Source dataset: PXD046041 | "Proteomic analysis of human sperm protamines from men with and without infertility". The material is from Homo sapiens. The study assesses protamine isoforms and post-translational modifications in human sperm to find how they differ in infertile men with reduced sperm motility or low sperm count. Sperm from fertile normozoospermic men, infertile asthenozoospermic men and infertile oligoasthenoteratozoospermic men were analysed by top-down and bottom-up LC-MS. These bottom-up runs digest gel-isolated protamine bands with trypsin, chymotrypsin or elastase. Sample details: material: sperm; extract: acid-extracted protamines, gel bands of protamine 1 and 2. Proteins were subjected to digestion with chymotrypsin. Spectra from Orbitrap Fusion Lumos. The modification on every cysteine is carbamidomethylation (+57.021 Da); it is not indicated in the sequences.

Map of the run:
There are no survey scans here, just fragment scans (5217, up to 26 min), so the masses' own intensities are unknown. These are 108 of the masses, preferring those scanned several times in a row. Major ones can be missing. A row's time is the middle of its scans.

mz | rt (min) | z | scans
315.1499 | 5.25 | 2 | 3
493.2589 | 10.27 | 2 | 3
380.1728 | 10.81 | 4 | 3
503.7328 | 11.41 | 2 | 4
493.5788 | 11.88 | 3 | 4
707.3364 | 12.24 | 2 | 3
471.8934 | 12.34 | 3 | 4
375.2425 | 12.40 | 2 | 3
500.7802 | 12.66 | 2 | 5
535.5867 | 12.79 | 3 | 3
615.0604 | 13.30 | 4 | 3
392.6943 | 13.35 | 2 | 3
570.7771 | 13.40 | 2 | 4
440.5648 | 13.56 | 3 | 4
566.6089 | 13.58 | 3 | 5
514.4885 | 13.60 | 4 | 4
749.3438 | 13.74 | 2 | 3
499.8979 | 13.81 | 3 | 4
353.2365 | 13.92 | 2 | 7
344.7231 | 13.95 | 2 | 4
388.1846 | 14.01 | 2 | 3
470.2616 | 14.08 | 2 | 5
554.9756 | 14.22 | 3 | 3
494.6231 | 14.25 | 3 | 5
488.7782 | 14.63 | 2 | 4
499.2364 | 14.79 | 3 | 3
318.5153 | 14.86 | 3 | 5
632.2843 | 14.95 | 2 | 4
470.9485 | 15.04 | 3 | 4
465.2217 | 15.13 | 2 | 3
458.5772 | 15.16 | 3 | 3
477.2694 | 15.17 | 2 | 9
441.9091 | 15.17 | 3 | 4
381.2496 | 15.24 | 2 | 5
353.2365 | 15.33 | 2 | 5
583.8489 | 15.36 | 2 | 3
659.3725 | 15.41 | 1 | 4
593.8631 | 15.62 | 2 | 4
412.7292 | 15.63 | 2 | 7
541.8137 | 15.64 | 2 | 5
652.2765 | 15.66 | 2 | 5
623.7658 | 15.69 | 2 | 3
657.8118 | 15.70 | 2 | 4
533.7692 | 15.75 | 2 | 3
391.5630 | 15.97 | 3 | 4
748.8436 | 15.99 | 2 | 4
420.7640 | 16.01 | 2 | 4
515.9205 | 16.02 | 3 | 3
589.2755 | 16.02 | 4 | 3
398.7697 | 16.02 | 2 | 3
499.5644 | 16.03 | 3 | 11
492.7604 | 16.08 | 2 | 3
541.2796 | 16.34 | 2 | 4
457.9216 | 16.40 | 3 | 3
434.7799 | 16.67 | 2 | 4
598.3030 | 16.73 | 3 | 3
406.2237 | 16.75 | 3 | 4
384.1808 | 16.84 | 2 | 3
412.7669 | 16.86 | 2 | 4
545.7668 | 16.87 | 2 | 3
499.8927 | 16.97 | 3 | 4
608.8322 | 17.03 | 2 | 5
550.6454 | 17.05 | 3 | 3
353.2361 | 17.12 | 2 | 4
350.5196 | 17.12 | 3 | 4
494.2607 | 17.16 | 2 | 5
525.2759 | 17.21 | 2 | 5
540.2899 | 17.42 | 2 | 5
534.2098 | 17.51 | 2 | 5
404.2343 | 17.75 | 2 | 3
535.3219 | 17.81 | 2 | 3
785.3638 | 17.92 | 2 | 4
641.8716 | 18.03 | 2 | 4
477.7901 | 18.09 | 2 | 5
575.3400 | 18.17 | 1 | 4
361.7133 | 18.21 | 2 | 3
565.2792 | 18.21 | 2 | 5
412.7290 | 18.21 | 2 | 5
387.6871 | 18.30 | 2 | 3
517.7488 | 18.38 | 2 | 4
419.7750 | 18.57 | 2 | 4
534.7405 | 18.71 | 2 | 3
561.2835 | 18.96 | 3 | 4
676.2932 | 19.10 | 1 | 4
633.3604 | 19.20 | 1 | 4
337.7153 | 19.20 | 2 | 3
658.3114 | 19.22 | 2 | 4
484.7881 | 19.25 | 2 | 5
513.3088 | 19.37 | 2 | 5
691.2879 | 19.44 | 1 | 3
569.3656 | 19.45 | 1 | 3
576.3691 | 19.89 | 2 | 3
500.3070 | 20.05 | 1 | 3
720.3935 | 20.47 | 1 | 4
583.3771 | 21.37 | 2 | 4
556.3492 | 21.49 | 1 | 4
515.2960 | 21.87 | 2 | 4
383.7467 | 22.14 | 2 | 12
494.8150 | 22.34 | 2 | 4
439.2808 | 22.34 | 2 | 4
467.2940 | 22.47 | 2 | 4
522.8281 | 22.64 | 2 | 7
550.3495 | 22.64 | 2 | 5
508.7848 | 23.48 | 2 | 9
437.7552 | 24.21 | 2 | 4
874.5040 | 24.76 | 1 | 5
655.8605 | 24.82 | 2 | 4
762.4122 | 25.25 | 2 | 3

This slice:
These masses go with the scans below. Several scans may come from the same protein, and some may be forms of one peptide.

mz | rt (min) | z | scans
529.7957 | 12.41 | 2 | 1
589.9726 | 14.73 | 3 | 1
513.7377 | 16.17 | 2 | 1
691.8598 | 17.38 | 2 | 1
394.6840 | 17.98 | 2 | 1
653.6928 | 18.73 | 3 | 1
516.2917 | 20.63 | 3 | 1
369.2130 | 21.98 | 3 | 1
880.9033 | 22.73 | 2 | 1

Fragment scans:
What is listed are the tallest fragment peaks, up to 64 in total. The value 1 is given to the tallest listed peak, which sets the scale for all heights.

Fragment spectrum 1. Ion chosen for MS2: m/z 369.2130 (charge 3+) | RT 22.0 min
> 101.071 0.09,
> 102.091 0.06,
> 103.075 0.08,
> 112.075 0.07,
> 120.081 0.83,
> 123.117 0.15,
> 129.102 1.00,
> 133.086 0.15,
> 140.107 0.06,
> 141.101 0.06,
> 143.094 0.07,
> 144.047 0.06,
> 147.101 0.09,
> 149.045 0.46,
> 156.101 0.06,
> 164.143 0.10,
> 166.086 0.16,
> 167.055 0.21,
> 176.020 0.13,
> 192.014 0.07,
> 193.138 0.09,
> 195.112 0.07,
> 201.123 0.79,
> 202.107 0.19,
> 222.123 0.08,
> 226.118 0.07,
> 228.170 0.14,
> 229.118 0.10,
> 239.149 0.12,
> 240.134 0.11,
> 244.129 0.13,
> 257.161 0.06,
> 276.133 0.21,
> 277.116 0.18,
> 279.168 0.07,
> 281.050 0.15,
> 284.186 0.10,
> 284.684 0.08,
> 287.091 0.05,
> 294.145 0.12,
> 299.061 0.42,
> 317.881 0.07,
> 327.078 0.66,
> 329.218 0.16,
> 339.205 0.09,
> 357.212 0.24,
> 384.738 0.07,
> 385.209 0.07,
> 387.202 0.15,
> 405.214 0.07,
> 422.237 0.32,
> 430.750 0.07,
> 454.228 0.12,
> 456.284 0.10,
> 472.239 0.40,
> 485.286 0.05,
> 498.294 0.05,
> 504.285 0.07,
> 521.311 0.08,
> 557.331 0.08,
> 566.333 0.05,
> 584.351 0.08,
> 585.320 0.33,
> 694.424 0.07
First choice: DIKDLVKQF (prob. 99%)
From: Calcium-binding tyrosine phosphorylation-regulated protein (CABYR, O75952)
Fragment assignments:
y1	166.086
y2	294.145
y3	422.237
y4	521.311
b2	229.118
b3	357.212
b4	472.239
b5	585.320
y2-H2O	276.133
y2-NH3	277.116
y3-NH3	405.214
y4-NH3	504.285
y7-NH3++	430.750
b3-H2O	339.205
b4-H2O	454.228
a2	201.123
a3	329.218
a5	557.331
int KDLV	456.284
imm Q	101.071
imm F	120.081

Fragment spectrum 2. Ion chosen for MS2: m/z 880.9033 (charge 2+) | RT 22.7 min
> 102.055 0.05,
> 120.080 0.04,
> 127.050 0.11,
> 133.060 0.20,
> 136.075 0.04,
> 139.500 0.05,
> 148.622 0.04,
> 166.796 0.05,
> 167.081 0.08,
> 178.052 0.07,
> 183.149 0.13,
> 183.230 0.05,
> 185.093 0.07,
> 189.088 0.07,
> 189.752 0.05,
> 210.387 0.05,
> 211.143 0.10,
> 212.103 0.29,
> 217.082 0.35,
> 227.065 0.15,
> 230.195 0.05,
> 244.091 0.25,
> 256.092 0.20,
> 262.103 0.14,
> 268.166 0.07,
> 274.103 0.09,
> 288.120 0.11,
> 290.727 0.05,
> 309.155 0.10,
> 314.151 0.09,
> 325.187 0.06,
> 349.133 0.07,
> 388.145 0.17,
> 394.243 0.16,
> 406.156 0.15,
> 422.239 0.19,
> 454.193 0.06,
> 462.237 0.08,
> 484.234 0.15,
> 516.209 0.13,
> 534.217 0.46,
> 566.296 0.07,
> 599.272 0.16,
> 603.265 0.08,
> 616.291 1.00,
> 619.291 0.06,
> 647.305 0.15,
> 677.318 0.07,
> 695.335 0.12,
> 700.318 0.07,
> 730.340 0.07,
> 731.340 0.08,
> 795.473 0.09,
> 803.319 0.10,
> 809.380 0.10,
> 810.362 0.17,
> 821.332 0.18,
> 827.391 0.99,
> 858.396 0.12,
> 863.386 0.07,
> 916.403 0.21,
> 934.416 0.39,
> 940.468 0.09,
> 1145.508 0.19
First choice: TDAPSFSDIPNPIGSEN (prob. 99%)
From: Alpha-S1-casein (CSN1S1, P02662, Bos taurus), a common contaminant
Fragment assignments:
y1	133.060
y2	262.103
y3	349.133
y4	406.156
y6	616.291
y7	730.340
y8	827.391
y9	940.468
b2	217.082
b3	288.120
b8	821.332
b9	934.416
b11	1145.508
y2-H2O	244.091
y4-H2O	388.145
y6-NH3	599.272
y8-H2O	809.380
y8-NH3	810.362
b5-H2O	454.193
b8-H2O	803.319
b9-H2O	916.403
a2	189.088
int PS-H2O	167.081
int IP-CO	183.149
int PS	185.093
int IP	211.143
int PN	212.103
int GSE-H2O	256.092
int PIG	268.166
int GSE	274.103
int PNP	309.155
int IPN	325.187
int IPNP	422.239
int PSFSD	534.217
int PNPIGS	566.296
int PSFSDI	647.305
imm E	102.055
imm F	120.080

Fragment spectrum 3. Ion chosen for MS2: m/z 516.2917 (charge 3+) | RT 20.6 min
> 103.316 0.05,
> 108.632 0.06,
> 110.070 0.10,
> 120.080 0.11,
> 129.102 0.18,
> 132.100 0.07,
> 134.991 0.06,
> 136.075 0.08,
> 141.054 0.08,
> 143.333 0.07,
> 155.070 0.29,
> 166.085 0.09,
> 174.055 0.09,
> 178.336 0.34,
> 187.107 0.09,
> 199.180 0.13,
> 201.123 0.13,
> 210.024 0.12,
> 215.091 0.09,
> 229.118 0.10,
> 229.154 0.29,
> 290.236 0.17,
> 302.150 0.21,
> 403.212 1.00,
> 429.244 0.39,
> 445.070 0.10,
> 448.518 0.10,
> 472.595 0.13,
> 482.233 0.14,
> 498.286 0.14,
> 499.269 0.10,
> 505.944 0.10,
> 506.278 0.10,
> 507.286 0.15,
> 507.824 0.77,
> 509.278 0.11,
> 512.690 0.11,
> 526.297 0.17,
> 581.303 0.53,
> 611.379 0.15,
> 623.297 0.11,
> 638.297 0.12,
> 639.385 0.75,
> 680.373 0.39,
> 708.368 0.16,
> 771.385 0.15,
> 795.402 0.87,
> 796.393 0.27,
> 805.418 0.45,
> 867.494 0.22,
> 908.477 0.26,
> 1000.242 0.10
First choice: KTGAAPIIDVVRSGY (prob. 99%)
From: Large ribosomal subunit protein uL15 (RPL27A, P46776)
Fragment assignments:
y4	482.233
y5	581.303
y6	680.373
y7	795.402
y8	908.477
b5	429.244
b6	526.297
b7	639.385
b9	867.494
b12++	611.379
b6-NH3	509.278
imm Y	136.075

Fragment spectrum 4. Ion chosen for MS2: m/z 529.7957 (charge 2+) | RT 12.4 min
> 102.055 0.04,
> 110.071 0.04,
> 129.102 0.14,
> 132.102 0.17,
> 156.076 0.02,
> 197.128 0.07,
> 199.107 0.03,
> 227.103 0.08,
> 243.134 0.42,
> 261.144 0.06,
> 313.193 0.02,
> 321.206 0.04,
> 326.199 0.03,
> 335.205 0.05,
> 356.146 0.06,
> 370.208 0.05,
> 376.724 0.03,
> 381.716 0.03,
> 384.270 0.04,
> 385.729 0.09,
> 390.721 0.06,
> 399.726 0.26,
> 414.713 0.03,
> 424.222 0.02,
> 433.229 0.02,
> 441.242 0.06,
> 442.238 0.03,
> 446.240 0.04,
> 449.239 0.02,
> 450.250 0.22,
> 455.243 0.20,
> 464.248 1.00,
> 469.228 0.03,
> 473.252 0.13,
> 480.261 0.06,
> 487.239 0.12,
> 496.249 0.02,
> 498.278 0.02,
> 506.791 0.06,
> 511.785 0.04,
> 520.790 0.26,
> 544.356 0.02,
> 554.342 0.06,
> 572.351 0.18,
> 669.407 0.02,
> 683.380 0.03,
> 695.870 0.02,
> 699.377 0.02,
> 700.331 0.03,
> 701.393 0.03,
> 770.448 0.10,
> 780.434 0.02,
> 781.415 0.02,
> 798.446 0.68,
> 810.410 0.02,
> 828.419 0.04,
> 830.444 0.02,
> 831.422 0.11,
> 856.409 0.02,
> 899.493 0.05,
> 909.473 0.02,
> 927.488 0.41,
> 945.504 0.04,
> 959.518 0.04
First choice: VKRTSPEEL (prob. 99%)
From: Sperm protein associated with the nucleus on the X chromosome B1 (SPANXB1, Q9NS25) (or a close relative)
Fragment assignments:
y1	132.102
y2	261.144
y4	487.239
y7	831.422
y8	959.518
y8++	480.261
b3	384.270
b5	572.351
b6	669.407
b6++	335.205
b7	798.446
b7++	399.726
b8	927.488
b8++	464.248
y2-H2O	243.134
y4-H2O	469.228
b5-H2O	554.342
b6-H2O++	326.199
b7-H2O	780.434
b7-NH3	781.415
b7-H2O++	390.721
b8-H2O	909.473
b8-H2O++	455.243
a5	544.356
a7	770.448
a8	899.493
prec-H2O++	520.790
int PE-CO	199.107
int PE	227.103
int PEE	356.146
int RTSP	442.238
imm E	102.055

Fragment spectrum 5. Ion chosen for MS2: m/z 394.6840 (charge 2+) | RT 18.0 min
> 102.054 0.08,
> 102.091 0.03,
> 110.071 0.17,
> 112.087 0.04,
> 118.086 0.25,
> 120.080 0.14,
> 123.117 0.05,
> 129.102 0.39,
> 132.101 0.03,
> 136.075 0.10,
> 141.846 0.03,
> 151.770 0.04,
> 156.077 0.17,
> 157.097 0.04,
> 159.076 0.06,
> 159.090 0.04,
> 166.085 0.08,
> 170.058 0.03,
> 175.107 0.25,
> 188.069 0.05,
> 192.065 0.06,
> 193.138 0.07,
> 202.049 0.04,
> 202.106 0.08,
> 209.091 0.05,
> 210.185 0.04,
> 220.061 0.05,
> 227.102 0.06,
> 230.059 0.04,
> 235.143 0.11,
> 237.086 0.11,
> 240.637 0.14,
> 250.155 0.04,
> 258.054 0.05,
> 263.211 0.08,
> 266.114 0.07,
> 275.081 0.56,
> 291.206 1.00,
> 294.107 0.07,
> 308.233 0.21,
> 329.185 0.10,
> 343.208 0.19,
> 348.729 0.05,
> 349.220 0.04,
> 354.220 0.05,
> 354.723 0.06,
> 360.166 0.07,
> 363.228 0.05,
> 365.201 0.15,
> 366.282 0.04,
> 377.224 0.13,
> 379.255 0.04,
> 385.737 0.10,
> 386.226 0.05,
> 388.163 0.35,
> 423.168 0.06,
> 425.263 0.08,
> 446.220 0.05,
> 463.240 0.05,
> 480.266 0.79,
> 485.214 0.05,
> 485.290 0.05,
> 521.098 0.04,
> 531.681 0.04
First choice: CNLPEGV (prob. 95%)
From: Prostate and testis expressed protein 2 (PATE2, Q6UY27)
Fragment assignments:
y1	118.086
y2	175.107
b2	275.081
b3	388.163
b4	485.214
y2-H2O	157.097
b2-NH3	258.054
a3	360.166
imm E	102.054

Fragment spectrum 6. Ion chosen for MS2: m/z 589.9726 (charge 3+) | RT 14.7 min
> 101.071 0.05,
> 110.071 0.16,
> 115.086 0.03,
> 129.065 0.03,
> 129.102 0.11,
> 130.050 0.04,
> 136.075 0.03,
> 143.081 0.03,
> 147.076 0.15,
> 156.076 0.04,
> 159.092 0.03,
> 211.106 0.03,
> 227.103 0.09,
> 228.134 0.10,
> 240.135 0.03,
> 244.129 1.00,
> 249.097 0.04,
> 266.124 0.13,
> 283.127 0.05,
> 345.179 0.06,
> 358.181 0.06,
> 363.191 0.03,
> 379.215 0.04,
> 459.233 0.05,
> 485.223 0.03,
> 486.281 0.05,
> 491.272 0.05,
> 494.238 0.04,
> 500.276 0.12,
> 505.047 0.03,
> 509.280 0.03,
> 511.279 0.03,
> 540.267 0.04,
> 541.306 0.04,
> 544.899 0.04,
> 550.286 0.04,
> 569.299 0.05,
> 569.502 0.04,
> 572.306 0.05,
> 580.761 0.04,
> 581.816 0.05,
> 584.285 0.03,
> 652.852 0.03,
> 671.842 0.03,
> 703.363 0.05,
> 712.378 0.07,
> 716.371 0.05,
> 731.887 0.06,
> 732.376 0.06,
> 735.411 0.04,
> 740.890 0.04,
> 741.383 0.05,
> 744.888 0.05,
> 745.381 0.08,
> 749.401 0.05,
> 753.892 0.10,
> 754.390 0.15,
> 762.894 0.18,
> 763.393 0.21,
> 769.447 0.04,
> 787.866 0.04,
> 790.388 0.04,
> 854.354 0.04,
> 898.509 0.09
First choice: HQIKVEKWSEGTTPQ (prob. 90%)
From: Calcium-binding tyrosine phosphorylation-regulated protein (CABYR, O75952)
Fragment assignments:
y1	147.076
y2	244.129
y3	345.179
b2	266.124
b3	379.215
b6	735.411
b12++	712.378
b13++	762.894
y1-H2O	129.065
y1-NH3	130.050
y2-NH3	227.103
b2-NH3	249.097
b11-H2O++	652.852
b12-H2O++	703.363
b13-H2O++	753.892
b13-NH3++	754.390
prec-NH3+++	584.285
imm Q	101.071
imm H	110.071
imm W	159.092
b13++ iso1	763.393

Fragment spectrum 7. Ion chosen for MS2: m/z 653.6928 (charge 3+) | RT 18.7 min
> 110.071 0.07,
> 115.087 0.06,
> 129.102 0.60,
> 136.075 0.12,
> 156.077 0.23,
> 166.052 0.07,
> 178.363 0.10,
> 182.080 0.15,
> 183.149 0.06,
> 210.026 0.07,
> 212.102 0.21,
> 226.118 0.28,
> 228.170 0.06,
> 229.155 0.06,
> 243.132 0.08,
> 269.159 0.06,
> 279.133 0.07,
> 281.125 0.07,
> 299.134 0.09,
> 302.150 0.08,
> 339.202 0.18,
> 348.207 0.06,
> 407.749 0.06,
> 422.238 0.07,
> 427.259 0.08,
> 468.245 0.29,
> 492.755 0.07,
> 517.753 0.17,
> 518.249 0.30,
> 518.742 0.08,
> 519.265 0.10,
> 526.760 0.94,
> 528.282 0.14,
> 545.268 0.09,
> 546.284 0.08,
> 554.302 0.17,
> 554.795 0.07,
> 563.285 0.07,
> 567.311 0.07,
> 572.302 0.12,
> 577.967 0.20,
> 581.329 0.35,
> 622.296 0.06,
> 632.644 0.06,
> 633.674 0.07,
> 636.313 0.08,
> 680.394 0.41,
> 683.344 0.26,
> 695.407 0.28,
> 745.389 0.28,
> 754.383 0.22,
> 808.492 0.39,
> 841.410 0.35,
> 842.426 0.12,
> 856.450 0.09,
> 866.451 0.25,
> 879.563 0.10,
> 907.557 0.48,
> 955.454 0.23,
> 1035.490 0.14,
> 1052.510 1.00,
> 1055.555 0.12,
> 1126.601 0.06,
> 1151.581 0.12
First choice: KVPQLEIVPNSAEERLH (prob. 99%)
From: Alpha-S1-casein (CSN1S1, P02662, Bos taurus), a common contaminant
Fragment assignments:
y1	156.077
y2	269.159
y4	554.302
y5	683.344
y6	754.383
y7	841.410
y8	955.454
y9	1052.510
y9++	526.760
y10	1151.581
y15++	866.451
y15+++	577.967
b2	228.170
b6	695.407
b6++	348.207
b7	808.492
b8	907.557
y9-NH3	1035.490
y9-H2O++	517.753
y9-NH3++	518.249
y13-NH3++	745.389
b6-H2O++	339.202
a8	879.563
int PN	212.102
int PQ	226.118
int LE	243.132
int PNS-H2O	281.125
int PNS	299.134
int PQLE	468.245
int PQLEI	581.329
int PQLEIV	680.394
imm H	110.071

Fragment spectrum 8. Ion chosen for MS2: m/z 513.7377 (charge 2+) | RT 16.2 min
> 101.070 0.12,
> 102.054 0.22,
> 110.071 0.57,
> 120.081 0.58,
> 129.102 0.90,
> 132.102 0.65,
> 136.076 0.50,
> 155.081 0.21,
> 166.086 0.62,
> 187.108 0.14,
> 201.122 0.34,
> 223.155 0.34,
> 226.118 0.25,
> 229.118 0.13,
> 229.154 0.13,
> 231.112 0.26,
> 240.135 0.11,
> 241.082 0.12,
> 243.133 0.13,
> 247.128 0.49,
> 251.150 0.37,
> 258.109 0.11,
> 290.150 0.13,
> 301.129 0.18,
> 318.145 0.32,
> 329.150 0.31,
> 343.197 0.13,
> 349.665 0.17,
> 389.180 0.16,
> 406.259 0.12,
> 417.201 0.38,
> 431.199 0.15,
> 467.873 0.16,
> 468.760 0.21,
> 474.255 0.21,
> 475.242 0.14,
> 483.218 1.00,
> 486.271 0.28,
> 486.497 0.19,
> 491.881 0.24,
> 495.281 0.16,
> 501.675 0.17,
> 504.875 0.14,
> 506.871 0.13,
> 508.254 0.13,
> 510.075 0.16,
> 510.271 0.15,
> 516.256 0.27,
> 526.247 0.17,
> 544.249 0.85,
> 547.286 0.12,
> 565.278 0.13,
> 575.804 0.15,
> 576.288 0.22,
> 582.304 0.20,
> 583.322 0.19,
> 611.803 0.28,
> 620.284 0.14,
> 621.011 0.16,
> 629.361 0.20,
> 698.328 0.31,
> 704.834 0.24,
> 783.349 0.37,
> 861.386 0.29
First choice: DKYHPGYF (prob. 95%)
From: Large ribosomal subunit protein uL15 (RPL27A, P46776)
Fragment assignments:
y1	166.086
y2	329.150
y4	483.218
y5	620.284
y6	783.349
b4	544.249
b6	698.328
b6++	349.665
b7	861.386
b7++	431.199
b2-H2O	226.118
b3-H2O	389.180
b4-H2O	526.247
a4	516.256
int PGY	318.145
imm H	110.071
imm F	120.081
imm Y	136.076

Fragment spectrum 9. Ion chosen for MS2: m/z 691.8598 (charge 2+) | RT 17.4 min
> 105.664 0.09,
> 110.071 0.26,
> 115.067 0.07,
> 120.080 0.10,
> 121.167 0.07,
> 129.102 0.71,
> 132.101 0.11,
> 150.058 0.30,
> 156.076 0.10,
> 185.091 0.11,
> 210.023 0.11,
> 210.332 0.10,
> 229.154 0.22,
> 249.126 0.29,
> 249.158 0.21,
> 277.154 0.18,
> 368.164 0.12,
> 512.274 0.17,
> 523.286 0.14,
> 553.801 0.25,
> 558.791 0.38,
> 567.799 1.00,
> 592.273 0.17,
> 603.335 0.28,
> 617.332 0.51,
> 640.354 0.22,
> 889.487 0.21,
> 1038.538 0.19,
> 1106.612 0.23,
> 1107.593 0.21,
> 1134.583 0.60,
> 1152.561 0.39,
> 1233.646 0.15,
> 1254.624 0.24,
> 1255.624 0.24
First choice: KTDLRFQSSAVM (prob. 90%)
From: Histone H3.1 (H3C1, P68431) (or a close relative)
Fragment assignments:
y1	150.058
y2	249.126
y9	1038.538
y11	1254.624
b7	889.487
b10	1134.583
b10++	567.799
b11	1233.646
b11++	617.332
b10-H2O++	558.791
imm F	120.080
y11 iso1	1255.624

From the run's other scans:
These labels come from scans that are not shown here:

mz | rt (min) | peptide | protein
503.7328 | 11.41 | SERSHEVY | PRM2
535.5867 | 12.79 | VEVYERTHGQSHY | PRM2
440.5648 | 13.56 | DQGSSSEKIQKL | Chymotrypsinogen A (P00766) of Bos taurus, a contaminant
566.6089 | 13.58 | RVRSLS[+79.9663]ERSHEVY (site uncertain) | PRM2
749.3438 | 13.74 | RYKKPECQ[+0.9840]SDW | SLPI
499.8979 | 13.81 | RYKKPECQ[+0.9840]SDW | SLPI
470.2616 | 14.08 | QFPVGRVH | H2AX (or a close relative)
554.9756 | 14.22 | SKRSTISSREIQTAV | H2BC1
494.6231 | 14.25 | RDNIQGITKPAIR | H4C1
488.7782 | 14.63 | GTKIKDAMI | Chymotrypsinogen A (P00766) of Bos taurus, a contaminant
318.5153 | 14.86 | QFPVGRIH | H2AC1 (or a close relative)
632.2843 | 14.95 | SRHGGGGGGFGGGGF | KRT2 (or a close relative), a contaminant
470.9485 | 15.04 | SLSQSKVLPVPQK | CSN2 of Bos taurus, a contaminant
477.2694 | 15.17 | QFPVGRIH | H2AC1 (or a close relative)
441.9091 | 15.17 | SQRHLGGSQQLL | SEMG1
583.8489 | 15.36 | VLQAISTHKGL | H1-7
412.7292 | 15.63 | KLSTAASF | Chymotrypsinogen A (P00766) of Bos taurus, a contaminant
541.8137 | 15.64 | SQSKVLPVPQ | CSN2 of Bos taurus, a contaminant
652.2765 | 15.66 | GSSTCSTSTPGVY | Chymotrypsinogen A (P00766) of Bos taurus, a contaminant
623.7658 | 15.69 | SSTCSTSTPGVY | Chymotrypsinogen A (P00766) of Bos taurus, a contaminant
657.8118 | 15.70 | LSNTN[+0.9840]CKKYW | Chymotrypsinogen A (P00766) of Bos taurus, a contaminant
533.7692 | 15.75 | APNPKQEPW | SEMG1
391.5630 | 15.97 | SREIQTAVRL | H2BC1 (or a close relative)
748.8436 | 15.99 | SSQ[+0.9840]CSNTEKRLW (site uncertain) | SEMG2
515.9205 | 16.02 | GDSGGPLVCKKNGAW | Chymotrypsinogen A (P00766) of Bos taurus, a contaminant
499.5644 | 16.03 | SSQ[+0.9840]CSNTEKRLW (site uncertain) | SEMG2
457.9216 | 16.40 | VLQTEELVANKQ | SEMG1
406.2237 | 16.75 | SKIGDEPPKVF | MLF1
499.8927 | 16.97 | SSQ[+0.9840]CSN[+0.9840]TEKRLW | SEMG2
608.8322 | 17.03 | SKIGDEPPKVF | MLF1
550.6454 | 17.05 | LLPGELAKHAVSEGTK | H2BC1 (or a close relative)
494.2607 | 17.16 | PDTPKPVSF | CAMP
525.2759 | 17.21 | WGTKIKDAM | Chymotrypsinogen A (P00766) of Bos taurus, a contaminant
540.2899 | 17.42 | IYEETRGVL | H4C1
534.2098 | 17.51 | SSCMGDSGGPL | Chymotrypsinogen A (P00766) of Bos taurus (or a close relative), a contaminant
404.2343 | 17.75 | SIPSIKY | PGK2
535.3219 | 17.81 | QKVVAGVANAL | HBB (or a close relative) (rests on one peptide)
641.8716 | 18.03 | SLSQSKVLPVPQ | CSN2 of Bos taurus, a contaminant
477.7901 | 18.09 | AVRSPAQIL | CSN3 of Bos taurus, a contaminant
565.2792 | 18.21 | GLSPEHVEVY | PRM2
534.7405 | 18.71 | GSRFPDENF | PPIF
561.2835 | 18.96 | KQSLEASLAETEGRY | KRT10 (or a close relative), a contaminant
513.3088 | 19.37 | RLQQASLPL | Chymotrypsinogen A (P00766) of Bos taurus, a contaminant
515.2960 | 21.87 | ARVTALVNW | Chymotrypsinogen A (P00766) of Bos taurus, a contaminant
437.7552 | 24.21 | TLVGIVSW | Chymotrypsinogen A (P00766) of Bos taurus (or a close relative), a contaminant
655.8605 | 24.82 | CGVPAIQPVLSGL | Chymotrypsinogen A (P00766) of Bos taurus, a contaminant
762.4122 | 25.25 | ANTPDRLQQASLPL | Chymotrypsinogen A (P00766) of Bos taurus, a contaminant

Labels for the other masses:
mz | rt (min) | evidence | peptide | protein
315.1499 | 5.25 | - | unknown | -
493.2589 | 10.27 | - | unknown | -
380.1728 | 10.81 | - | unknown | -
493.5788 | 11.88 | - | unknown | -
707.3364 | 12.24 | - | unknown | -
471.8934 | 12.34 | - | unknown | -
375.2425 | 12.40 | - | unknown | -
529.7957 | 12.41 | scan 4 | VKRTSPEEL | SPANXB1 (or a close relative)
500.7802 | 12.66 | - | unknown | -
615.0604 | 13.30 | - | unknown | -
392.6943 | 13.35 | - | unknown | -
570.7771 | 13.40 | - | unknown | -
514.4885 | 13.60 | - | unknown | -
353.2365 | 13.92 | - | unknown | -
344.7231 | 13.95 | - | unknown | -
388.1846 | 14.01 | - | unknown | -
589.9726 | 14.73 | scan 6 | HQIKVEKWSEGTTPQ | CABYR
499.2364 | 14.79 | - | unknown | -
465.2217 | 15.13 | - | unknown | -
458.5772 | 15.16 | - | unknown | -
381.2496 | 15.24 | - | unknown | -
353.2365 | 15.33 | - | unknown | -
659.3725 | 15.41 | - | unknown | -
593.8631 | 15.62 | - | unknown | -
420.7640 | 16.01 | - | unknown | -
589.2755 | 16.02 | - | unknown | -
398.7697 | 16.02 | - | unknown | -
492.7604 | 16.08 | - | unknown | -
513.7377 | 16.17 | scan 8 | DKYHPGYF | RPL27A
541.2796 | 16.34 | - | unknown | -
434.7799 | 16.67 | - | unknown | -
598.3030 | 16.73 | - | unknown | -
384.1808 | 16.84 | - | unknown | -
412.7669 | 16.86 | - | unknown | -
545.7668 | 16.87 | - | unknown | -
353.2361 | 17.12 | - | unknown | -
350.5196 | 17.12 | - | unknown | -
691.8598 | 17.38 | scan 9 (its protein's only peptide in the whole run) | KTDLRFQSSAVM | H3C1 (or a close relative) (rests on one peptide)
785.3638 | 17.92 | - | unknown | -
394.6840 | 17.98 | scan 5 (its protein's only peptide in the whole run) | CNLPEGV | PATE2 (rests on one peptide)
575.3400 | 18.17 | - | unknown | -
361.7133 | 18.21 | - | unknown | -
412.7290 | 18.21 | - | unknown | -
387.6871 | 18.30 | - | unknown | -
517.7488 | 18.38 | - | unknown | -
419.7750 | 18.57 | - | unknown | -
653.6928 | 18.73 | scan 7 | KVPQLEIVPNSAEERLH | CSN1S1 of Bos taurus, a contaminant
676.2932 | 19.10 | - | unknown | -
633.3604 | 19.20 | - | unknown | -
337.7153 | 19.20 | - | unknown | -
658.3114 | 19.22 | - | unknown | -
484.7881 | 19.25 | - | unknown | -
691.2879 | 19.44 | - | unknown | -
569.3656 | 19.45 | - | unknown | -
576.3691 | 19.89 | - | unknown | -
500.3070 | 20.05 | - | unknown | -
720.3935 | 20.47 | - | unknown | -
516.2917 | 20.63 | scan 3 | KTGAAPIIDVVRSGY | RPL27A
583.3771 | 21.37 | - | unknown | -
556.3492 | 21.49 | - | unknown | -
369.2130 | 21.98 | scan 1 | DIKDLVKQF | CABYR
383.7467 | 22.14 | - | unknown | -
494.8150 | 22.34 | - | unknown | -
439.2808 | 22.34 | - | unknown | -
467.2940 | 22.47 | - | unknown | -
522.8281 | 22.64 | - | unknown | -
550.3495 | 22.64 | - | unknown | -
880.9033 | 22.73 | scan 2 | TDAPSFSDIPNPIGSEN | CSN1S1 of Bos taurus, a contaminant
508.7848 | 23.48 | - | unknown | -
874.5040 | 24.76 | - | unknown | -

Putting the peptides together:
- Scans 1 and 6: 2 peptides of Calcium-binding tyrosine phosphorylation-regulated protein (CABYR, O75952). These scans cover residues 54-77 of its 493 residues.
- Scans 2 and 7: 2 peptides of Alpha-S1-casein (CSN1S1, P02662, Bos taurus), a common contaminant. These scans cover residues 120-136 and 189-205 of its 214 residues.
- Scans 3 and 8: 2 peptides of Large ribosomal subunit protein uL15 (RPL27A, P46776). These scans cover residues 46-53 and 94-108 of its 148 residues.